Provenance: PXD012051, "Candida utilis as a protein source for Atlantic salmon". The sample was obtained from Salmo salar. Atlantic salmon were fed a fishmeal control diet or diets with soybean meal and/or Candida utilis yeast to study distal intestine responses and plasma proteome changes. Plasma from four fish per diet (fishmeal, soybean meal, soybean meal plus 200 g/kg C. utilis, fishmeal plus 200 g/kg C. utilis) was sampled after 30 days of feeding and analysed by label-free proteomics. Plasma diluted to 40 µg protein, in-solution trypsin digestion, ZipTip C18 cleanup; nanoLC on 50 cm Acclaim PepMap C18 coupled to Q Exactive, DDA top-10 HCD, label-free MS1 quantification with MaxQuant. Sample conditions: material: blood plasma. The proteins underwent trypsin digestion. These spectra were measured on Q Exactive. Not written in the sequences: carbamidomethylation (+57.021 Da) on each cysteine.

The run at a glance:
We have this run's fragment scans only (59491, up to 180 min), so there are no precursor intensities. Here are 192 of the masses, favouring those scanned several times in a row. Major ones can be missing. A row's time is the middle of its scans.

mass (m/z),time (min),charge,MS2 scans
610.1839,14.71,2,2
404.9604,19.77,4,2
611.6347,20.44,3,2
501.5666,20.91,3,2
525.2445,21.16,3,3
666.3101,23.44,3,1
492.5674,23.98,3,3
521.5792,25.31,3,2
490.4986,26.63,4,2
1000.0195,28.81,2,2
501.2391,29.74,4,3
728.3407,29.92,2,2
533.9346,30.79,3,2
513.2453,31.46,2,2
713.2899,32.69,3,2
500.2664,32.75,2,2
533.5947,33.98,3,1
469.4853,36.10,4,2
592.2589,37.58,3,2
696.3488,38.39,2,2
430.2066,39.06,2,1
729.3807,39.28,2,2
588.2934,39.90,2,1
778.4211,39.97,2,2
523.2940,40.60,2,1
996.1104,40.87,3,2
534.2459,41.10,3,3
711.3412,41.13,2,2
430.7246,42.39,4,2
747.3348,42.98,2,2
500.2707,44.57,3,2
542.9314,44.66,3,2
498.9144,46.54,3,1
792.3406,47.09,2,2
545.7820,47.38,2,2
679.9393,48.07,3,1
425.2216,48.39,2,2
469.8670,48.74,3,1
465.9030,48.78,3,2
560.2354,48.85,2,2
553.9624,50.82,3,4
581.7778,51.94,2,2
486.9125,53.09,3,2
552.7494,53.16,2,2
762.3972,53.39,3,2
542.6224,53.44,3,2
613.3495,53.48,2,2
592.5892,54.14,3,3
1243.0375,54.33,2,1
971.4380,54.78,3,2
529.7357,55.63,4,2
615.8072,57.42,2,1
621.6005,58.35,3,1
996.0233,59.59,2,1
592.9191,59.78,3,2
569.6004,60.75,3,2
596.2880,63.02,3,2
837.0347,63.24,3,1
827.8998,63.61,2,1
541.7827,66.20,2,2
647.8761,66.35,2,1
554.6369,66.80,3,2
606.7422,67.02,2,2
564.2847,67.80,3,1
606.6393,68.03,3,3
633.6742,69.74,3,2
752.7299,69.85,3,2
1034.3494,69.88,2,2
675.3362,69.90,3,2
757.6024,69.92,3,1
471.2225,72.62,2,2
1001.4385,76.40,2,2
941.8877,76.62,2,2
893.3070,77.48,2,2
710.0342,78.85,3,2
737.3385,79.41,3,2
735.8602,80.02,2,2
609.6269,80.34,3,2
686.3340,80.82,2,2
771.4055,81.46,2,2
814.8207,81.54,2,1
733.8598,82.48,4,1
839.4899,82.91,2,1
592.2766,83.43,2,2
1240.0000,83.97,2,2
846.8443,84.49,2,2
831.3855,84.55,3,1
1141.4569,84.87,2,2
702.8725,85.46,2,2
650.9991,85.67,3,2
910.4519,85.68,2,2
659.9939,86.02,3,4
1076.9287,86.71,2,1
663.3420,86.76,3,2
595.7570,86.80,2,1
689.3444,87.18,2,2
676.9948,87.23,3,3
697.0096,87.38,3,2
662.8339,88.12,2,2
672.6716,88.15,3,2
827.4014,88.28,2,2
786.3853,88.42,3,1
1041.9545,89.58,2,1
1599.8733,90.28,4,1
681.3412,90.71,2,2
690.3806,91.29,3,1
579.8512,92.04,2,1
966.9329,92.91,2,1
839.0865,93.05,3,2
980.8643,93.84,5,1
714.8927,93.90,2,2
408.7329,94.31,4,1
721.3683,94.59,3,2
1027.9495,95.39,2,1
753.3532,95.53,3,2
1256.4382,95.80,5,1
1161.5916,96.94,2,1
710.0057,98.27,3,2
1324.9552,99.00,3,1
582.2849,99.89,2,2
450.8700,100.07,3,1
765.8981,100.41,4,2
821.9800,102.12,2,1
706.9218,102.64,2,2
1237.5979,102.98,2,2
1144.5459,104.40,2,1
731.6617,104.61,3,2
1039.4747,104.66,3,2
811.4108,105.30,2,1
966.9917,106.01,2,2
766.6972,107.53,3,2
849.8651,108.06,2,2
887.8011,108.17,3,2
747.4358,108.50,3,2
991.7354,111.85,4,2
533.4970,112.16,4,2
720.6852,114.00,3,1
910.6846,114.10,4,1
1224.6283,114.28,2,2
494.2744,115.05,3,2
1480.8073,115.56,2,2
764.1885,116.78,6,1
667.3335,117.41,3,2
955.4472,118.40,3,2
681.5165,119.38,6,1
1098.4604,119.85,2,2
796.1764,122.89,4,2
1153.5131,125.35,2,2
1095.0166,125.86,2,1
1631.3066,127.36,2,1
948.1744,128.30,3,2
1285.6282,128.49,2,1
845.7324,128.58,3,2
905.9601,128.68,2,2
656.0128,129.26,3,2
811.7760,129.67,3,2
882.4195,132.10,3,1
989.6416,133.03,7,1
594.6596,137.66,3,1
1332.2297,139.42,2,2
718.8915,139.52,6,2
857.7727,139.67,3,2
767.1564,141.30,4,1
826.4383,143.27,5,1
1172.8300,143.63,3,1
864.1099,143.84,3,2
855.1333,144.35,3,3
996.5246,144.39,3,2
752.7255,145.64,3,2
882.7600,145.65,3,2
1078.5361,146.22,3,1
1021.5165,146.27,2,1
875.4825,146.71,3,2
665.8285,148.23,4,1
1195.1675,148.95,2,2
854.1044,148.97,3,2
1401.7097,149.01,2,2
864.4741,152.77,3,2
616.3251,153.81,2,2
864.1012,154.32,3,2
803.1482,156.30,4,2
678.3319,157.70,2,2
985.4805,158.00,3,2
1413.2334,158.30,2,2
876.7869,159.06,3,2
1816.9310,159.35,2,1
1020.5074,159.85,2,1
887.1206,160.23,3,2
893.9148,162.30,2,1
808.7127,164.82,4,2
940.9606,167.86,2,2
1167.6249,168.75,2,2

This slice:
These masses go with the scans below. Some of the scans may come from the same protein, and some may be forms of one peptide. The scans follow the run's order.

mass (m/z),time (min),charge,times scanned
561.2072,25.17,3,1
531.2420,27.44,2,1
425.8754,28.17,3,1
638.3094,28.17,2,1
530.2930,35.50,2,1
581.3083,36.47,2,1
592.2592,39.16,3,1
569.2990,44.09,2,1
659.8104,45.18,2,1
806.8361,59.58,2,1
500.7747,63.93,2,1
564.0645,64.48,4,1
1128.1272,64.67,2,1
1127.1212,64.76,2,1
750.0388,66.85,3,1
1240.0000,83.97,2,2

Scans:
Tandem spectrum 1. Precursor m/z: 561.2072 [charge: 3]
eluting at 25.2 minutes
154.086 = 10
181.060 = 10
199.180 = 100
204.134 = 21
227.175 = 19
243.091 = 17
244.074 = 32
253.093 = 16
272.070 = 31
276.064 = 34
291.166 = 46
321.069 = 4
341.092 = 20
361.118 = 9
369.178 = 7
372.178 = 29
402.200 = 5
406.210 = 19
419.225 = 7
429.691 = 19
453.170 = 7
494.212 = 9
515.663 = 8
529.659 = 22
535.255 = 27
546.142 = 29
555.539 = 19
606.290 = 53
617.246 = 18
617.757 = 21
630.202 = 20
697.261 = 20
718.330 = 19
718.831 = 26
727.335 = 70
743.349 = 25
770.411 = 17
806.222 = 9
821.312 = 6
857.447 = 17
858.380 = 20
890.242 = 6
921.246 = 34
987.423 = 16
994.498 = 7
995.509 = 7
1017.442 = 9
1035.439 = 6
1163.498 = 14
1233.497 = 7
Interpreted peaks: 406.21 (y3 +CVK) | 535.26 (y4 +E) | 606.29 (y5 +A) | 743.35 (y6 +H) | 372.18 (y6^2+) | 858.38 (y7 +D) | 429.69 (y7^2+) | 987.42 (y8 +E) | 494.21 (y8^2+) | 617.25 (y10^2+ +DM) | 697.26 (y11^2+ +C) | 272.07 (b2-NH3) | 546.14 (b4-H2O) | 806.22 (b6-H2O) | 921.25 (b7-H2O) | 529.66 (b8-H2O^2+) | 253.09 (internal-DH) | 276.06 (internal-CD) | 321.07 (internal-CC) | 361.12 (internal-AEC) | 453.17 (internal-EDHA)
Matches:
- QCCDMEDHAECVK, probability 0.99
Source protein: Albumin 1 (alb1, P21848) (or a close relative)

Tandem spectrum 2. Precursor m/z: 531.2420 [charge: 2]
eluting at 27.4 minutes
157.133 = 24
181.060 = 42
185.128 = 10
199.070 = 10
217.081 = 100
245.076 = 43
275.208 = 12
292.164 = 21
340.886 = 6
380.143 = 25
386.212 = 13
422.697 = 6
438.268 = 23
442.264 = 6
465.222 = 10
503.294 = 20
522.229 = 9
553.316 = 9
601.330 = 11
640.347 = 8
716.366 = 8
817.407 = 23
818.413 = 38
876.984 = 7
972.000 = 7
Interpreted peaks: 275.21 (y2 +KK) | 438.27 (y3 +Y) | 601.33 (y4 +Y) | 716.37 (y5 +D) | 817.41 (y6 +T) | 245.08 (b2 +DE) | 465.22 (y7-NH3^2+) | 217.08 (a2) | 522.23 (precursor-H2O^2+) | 292.16 (internal-YK) | 380.14 (internal-TDY)
Matches:
- DETDYYKK, probability 0.99
Source protein: Albumin 1 (alb1, P21848) (or a close relative)

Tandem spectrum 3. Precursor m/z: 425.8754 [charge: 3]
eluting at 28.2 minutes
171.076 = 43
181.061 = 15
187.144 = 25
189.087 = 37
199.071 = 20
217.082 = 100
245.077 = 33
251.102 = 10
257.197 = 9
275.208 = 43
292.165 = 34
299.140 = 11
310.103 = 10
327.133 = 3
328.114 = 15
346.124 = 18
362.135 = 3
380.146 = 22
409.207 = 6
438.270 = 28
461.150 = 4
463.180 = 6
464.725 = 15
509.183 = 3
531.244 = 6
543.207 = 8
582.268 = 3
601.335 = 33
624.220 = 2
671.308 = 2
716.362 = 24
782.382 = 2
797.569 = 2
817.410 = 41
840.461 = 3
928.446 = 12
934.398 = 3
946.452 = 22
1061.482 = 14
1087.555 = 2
Against scan 2, the neutral mass is about 214.13 Da heavier. The peaks in common include scan 2's y2, y3, y4, y5 and y6.
Interpreted peaks: 275.21 (y2 +KK) | 438.27 (y3 +Y) | 601.34 (y4 +Y) | 716.36 (y5 +D) | 817.41 (y6 +T) | 409.21 (y6^2+) | 946.45 (y7 +E) | 1061.48 (y8 +D) | 531.24 (y8^2+) | 257.20 (y2-H2O) | 928.45 (y7-H2O) | 464.73 (y7-H2O^2+) | 187.14 (a2) | 328.11 (internal-TDE-H2O) | 346.12 (internal-TDE) | 362.14 (internal-TDY-H2O) | 380.15 (internal-TDY) | 461.15 (internal-DETD) | 543.21 (internal-TDYY)
Matches:
- ITDETDYYKK, probability 0.99
Source protein: Albumin 1 (alb1, P21848) (or a close relative)

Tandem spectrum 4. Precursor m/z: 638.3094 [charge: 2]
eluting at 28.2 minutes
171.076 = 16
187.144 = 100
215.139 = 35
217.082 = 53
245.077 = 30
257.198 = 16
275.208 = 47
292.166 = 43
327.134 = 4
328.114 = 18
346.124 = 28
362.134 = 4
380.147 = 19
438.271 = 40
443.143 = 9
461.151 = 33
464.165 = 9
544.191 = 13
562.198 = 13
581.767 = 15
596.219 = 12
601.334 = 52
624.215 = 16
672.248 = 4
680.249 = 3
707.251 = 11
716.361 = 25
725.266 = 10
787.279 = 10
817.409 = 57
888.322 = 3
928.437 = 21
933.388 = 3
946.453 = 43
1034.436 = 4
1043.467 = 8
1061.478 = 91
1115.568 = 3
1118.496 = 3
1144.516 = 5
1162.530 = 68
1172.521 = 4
The same neutral mass as scan 3, in a different charge state and at about the same time. Recurring here: scan 3's y2, y3, y4, y5, y6, y7 and y8.
Interpreted peaks: 275.21 (y2 +KK) | 438.27 (y3 +Y) | 601.33 (y4 +Y) | 716.36 (y5 +D) | 817.41 (y6 +T) | 946.45 (y7 +E) | 1061.48 (y8 +D) | 1162.53 (y9 +T) | 581.77 (y9^2+) | 215.14 (b2 +IT) | 257.20 (y2-H2O) | 928.44 (y7-H2O) | 1043.47 (y8-H2O) | 1144.52 (y9-H2O) | 187.14 (a2) | 217.08 (internal-TD) | 245.08 (internal-DE) | 292.17 (internal-YK) | 327.13 (internal-YY) | 328.11 (internal-TDE-H2O) | 346.12 (internal-TDE) | 362.13 (internal-TDY-H2O) | 380.15 (internal-TDY) | 461.15 (internal-DETD)
Matches:
- ITDETDYYKK, probability 0.99
Source protein: Albumin 1 (alb1, P21848) (or a close relative)

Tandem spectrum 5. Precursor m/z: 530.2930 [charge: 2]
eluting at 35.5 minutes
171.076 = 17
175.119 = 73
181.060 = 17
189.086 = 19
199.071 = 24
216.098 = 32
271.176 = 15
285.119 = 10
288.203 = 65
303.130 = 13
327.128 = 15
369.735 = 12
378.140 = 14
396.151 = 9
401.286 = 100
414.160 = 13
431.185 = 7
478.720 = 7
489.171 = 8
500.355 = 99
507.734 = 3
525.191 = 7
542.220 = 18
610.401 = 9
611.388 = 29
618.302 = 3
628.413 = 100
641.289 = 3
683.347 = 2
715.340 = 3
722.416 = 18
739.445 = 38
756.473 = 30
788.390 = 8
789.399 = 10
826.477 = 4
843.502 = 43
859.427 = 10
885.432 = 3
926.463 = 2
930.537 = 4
Interpreted peaks: 175.12 (y1 +R) | 288.20 (y2 +L) | 401.29 (y3 +I) | 500.36 (y4 +V) | 628.41 (y5 +Q) | 756.47 (y6 +Q) | 843.50 (y7 +S) | 930.54 (y8 +S) | 271.18 (y2-NH3) | 611.39 (y5-NH3) | 739.45 (y6-NH3) | 826.48 (y7-NH3) | 199.07 (b2-H2O) | 414.16 (b4-H2O) | 542.22 (b5-H2O) | 641.29 (b6-H2O) | 189.09 (a2) | 216.10 (internal-SQ) | 285.12 (internal-SSQ-H2O) | 303.13 (internal-SSQ) | 431.19 (internal-SSQQ)
Matches:
- ESSQQVILR, probability 0.99
Source protein: Albumin 1 (alb1, P21848) (or a close relative)

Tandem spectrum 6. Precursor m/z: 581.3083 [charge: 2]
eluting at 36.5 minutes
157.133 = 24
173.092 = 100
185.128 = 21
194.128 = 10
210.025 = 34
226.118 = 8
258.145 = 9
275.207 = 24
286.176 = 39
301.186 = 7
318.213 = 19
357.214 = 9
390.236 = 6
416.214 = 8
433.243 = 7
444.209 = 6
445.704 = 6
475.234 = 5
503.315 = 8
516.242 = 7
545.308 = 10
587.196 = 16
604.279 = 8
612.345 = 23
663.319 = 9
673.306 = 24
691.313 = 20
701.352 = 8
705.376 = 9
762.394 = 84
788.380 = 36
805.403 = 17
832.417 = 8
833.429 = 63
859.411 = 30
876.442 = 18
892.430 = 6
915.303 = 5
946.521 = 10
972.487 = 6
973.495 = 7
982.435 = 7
Interpreted peaks: no assignments
Matches: no peptide assigned

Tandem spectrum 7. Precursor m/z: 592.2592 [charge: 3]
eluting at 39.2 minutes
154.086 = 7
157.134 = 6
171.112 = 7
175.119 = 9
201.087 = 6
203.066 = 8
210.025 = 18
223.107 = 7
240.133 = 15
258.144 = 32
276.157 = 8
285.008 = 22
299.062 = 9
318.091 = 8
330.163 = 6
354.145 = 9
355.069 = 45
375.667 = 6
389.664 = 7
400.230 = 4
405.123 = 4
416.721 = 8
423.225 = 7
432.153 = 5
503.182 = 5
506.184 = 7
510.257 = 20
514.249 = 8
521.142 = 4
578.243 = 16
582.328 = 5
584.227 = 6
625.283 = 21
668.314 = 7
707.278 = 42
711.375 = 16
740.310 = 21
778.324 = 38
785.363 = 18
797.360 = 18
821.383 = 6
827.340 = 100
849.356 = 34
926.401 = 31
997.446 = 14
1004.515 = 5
Interpreted peaks: 276.16 (y2 +EK) | 423.23 (y3 +F) | 510.26 (y4 +S) | 625.28 (y5 +D) | 740.31 (y6 +D) | 827.34 (y7 +S) | 926.40 (y8 +V) | 997.45 (y9 +A) | 578.24 (b5) | 707.28 (b6 +E) | 354.15 (b6^2+) | 778.32 (b7 +A) | 389.66 (b7^2+) | 849.36 (b8 +A) | 258.14 (y2-H2O) | 785.36 (b8-CH4SO) | 171.11 (internal-AV) | 201.09 (internal-AE) | 203.07 (internal-SD) | 318.09 (internal-SDD) | 405.12 (internal-SDDS) | 432.15 (internal-CAAE)
Matches:
- KM(+15.99)CAAEAAVSDDSFEK, probability 0.99
Source protein: Albumin 1 (alb1, P21848)

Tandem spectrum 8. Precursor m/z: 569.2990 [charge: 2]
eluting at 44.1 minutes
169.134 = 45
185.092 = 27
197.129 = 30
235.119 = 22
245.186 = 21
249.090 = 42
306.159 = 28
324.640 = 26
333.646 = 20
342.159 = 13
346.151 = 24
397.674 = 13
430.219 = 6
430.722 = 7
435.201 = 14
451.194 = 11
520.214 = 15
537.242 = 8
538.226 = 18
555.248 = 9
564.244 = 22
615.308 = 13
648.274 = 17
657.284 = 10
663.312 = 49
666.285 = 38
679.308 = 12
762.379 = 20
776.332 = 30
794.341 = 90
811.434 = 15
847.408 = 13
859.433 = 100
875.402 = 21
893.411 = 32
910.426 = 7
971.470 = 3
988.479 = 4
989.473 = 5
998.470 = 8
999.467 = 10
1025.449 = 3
Interpreted peaks: 245.19 (y2 +IL) | 235.12 (b2 +HP) | 451.19 (b4 +ES) | 538.23 (b5 +S) | 666.29 (b6 +Q) | 333.65 (b6^2+) | 794.34 (b7 +Q) | 397.67 (b7^2+) | 893.41 (b8 +V) | 346.15 (b3-H2O) | 520.21 (b5-H2O) | 648.27 (b6-H2O) | 324.64 (b6-H2O^2+) | 776.33 (b7-H2O) | 875.40 (b8-H2O) | 988.48 (b9-H2O) | 989.47 (b9-NH3) | 657.28 (internal-PESSQQ)
Matches:
- HPESSQQVIL, probability 0.99
Source protein: Albumin 1 (alb1, P21848) (or a close relative)

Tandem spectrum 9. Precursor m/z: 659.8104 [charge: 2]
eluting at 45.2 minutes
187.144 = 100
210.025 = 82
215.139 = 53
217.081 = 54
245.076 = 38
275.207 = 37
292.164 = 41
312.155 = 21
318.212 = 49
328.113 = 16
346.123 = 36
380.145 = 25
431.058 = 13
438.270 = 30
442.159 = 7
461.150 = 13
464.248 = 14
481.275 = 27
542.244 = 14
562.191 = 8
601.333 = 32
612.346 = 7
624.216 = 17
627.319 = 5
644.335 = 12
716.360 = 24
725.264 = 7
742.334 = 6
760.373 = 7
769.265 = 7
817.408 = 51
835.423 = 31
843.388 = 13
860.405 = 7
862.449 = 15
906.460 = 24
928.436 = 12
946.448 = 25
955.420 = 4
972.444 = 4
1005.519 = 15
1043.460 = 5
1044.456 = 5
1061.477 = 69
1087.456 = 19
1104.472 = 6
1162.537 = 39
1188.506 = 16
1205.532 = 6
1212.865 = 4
Interpreted peaks: no assignments
Matches: unknown

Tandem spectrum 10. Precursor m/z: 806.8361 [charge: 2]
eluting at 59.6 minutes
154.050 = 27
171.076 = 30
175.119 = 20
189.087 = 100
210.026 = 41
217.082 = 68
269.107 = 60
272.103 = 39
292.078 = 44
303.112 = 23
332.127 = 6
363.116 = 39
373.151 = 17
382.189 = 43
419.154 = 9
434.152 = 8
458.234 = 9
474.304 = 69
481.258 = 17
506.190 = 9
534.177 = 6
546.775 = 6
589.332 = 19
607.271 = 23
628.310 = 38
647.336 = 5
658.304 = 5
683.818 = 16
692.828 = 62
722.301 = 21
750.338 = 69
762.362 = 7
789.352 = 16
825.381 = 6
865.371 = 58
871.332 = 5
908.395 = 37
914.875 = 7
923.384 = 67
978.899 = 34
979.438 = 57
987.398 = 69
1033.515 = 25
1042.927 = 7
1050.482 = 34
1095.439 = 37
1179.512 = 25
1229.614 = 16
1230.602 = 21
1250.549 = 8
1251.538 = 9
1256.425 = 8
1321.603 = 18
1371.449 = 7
Interpreted peaks: 607.27 (y5) | 722.30 (y6 +D) | 908.40 (y8 +VS) | 979.44 (y9 +A) | 1050.48 (y10 +A) | 1179.51 (y11 +E) | 1250.55 (y12 +A) | 1321.60 (y13 +A) | 292.08 (b2 +MC) | 363.12 (b3 +A) | 434.15 (b4 +A) | 303.11 (internal-CAA)
Matches:
- MCAAEAAVSDD(-18.01)SFEK, probability 0.55
- MCAAEAAVSDDSFE(-18.01)K, probability 0.15
- MCAAEAAVSDDS(-18.01)FEK, probability 0.10
- MCAAEAAVSD(-18.01)DSFEK, probability 0.05
The fragments leave the site open.
Source protein: Albumin 1 (alb1, P21848)

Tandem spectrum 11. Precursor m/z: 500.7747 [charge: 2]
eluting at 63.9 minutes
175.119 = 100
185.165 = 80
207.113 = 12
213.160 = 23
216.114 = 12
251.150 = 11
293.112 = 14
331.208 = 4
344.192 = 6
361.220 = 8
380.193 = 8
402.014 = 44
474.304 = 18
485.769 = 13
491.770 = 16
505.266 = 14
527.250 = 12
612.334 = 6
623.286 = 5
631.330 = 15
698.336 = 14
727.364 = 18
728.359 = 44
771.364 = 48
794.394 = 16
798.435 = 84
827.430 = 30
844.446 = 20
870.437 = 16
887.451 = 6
Interpreted peaks: 175.12 (y1 +R) | 361.22 (y3 +SV) | 474.30 (y4 +I) | 213.16 (b2 +LV) | 527.25 (b4 +YE(+21.98)) | 727.36 (b6 +IS) | 344.19 (y3-NH3) | 771.36 (y6-NH3) | 870.44 (y7-NH3) | 185.17 (a2) | 491.77 (precursor-H2O^2+)
Matches:
- LVYEISVR plus a sodium ion in place of a proton (+21.982 Da), site not determined, probability 0.90
Source protein: Albumin 1 (alb1, P21848) (or a close relative)

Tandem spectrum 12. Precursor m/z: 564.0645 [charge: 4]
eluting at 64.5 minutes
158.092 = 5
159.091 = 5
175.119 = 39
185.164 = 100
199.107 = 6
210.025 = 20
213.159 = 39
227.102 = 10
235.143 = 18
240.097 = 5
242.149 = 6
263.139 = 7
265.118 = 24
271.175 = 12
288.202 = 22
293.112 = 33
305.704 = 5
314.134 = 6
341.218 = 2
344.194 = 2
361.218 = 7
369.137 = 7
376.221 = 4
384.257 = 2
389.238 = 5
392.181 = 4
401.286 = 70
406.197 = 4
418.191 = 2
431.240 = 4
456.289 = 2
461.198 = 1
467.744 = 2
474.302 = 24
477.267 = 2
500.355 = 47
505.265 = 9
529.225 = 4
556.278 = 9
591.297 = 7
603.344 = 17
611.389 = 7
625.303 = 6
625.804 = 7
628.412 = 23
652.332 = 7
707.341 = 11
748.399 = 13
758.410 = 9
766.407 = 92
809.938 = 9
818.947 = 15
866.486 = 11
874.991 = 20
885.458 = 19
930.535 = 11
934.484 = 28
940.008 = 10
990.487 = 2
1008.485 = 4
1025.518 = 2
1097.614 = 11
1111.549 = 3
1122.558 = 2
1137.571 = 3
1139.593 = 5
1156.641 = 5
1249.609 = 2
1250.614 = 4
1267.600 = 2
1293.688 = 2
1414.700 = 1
Against scan 5, the neutral mass is about 1193.66 Da heavier. Recurring here: that scan's y1, y2, y3, y4, y5 and y8.
Interpreted peaks: 175.12 (y1 +R) | 288.20 (y2 +L) | 401.29 (y3 +I) | 500.36 (y4 +V) | 628.41 (y5 +Q) | 930.54 (y8 +SSQ) | 1293.69 (y11 +HPE) | 874.99 (y15^2+) | 213.16 (b2 +LV) | 376.22 (b3 +Y) | 505.27 (b4 +E) | 1097.61 (b9) | 158.09 (y1-NH3) | 271.18 (y2-NH3) | 384.26 (y3-NH3) | 611.39 (y5-NH3) | 1139.59 (y10-NH3) | 809.94 (y14-NH3^2+) | 185.16 (a2) | 477.27 (a4) | 199.11 (internal-PE-CO) | 227.10 (internal-PE) | 235.14 (internal-VY-CO) | 263.14 (internal-VY) | 265.12 (internal-YE-CO) | 293.11 (internal-YE) | 314.13 (internal-PES) | 341.22 (internal-QVI) | 392.18 (internal-VYE) | 406.20 (internal-YEI) | 456.29 (internal-ISVR) | 529.23 (internal-PESSQ)
Matches:
- LVYEISVRHPESSQQVILR, probability 0.99
Source protein: Albumin 1 (alb1, P21848) (or a close relative)

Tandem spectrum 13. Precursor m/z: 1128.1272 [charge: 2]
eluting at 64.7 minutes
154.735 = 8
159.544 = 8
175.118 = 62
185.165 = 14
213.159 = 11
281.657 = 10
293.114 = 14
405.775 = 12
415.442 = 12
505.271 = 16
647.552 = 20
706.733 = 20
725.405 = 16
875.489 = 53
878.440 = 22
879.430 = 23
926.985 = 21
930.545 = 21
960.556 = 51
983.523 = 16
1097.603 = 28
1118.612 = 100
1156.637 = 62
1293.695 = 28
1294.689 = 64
Interpreted peaks: 175.12 (y1 +R) | 930.55 (y8) | 1156.64 (y10 +PE) | 1293.70 (y11 +H) | 725.41 (y12^2+ +R) | 213.16 (b2 +LV) | 505.27 (b4 +YE) | 960.56 (b8) | 1097.60 (b9 +H) | 926.99 (b16^2+) | 983.52 (b17^2+ +I) | 185.17 (a2) | 1118.61 (precursor-NH3^2+) | 293.11 (internal-YE) | 1294.69 (y11 isotope)
Matches:
- LVYEISVRHPESSQQVILR with an M+2 precursor, probability 0.99
Source protein: Albumin 1 (alb1, P21848) (or a close relative)

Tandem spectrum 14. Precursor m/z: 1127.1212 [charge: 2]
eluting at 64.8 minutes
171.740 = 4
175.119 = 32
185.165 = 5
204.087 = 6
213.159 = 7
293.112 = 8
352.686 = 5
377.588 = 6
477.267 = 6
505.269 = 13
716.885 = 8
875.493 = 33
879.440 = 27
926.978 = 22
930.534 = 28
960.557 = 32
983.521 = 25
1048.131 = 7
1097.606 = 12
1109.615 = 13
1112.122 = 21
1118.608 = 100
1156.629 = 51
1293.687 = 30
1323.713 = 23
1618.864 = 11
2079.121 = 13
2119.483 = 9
The same neutral mass as scan 12, in a different charge state and at about the same time. Recurring here: scan 12's b2, b4, b9, y1, y8 and y11.
Interpreted peaks: 175.12 (y1 +R) | 930.53 (y8) | 1156.63 (y10 +PE) | 1293.69 (y11 +H) | 213.16 (b2 +LV) | 505.27 (b4 +YE) | 960.56 (b8) | 1097.61 (b9 +H) | 1323.71 (b11 +PE) | 926.98 (b16^2+) | 983.52 (b17^2+ +I) | 2079.12 (b18 +L) | 716.89 (y12-NH3^2+) | 1618.86 (y14-NH3) | 185.17 (a2) | 477.27 (a4) | 1118.61 (precursor-NH3^2+) | 293.11 (internal-YE)
Matches:
- LVYEISVRHPESSQQVILR, probability 0.90
Source protein: Albumin 1 (alb1, P21848) (or a close relative)

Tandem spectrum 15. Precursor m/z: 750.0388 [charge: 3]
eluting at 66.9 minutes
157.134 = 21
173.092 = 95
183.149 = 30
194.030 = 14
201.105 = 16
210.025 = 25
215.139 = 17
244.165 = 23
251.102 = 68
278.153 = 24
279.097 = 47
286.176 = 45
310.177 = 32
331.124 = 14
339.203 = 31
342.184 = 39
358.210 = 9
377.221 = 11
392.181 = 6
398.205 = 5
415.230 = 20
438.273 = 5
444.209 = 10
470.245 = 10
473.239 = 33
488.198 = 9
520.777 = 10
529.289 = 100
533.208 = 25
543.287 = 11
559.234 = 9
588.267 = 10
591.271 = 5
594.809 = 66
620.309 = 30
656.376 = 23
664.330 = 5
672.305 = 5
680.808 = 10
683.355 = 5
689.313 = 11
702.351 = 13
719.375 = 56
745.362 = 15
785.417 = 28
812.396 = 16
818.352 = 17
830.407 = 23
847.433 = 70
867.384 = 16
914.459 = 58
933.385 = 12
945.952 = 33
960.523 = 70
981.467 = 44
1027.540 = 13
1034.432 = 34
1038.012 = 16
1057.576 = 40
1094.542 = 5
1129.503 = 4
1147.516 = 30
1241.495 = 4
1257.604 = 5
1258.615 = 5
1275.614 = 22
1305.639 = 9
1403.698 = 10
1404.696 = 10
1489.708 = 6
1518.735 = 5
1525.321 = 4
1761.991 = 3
Interpreted peaks: 310.18 (y2 +YK) | 473.24 (y3 +Y) | 588.27 (y4 +D) | 689.31 (y5 +T) | 818.35 (y6 +E) | 933.39 (y7 +D) | 1034.43 (y8 +T) | 1147.52 (y9 +I) | 1275.61 (y10 +K) | 1403.70 (y11 +K) | 702.35 (y11^2+) | 1518.74 (y12 +D) | 945.95 (y16^2+) | 981.47 (y17^2+ +A) | 1038.01 (y18^2+ +L) | 173.09 (b2 +TA) | 286.18 (b3 +L) | 1129.50 (y9-H2O) | 1257.60 (y10-H2O) | 339.20 (b4-H2O) | 331.12 (internal-AGSD) | 1258.62 (y10-H2O isotope) | 1404.70 (y11 isotope)
Matches:
- TALAGSDIDKKITDETDYYK with an M+1 precursor, probability 0.99
Source protein: Albumin 1 (alb1, P21848) (or a close relative)

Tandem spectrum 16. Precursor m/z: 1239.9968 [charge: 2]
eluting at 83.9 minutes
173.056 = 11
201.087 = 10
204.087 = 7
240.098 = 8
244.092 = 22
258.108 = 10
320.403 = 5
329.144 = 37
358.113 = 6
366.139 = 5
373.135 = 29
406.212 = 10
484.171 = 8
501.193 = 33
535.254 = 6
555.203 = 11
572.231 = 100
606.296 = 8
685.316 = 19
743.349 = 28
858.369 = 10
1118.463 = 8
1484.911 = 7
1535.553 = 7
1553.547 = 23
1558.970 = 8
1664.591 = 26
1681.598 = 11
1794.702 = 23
Compared with scan 1, this peptide measures about 797.38 Da heavier. Recurring here: that scan's y3, y4, y5, y6 and y7.
Interpreted peaks: 406.21 (y3 +CVK) | 535.25 (y4 +E) | 606.30 (y5 +A) | 743.35 (y6 +H) | 858.37 (y7 +D) | 1118.46 (y9 +ME) | 1553.55 (y12 +CCD) | 1681.60 (y13 +Q) | 1794.70 (y14 +L) | 173.06 (b1 +(+43.01)-E) | 244.09 (b2 +A) | 373.14 (b3 +E) | 501.19 (b4 +Q) | 572.23 (b5 +A) | 685.32 (b6 +L) | 1664.59 (y13-NH3) | 484.17 (b4-NH3) | 555.20 (b5-NH3) | 201.09 (internal-AE) | 240.10 (internal-EQ-H2O) | 258.11 (internal-EQ) | 329.14 (internal-AEQ)
Matches:
- (+43.01)-EAEQALLQCCDMEDHAECVK, probability 0.90
Source protein: Albumin 1 (alb1, P21848) (or a close relative)

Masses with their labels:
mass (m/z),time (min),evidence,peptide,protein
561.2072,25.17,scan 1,QCCDMEDHAECVK,alb1 (or a close relative)
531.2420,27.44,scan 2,DETDYYKK,alb1 (or a close relative)
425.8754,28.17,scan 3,ITDETDYYKK,alb1 (or a close relative)
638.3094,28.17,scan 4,ITDETDYYKK,alb1 (or a close relative)
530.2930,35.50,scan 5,ESSQQVILR,alb1 (or a close relative)
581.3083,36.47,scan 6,unlabelled,-
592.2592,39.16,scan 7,KM(+15.99)CAAEAAVSDDSFEK,alb1
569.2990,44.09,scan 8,HPESSQQVIL,alb1 (or a close relative)
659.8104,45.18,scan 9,unlabelled,-
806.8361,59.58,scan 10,MCAAEAAVSDD(-18.01)SFEK (site uncertain),alb1
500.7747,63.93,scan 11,LVYEISVR + a sodium ion in place of a proton (+21.982 Da) (site open),alb1 (or a close relative)
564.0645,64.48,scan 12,LVYEISVRHPESSQQVILR,alb1 (or a close relative)
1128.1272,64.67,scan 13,LVYEISVRHPESSQQVILR with an M+2 precursor,alb1 (or a close relative)
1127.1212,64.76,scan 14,LVYEISVRHPESSQQVILR,alb1 (or a close relative)
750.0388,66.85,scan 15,TALAGSDIDKKITDETDYYK with an M+1 precursor,alb1 (or a close relative)
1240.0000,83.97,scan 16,(+43.01)-EAEQALLQCCDMEDHAECVK,alb1 (or a close relative)

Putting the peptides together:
- Scans 1, 2, 3, 4, 5, 7, 8, 10, 11, 12, 13, 14, 15 and 16: 11 peptides of Albumin 1 (alb1, P21848). These scans cover residues 350-368 and 372-427 of its 608 residues. 9 of the peptides could also come from a close relative.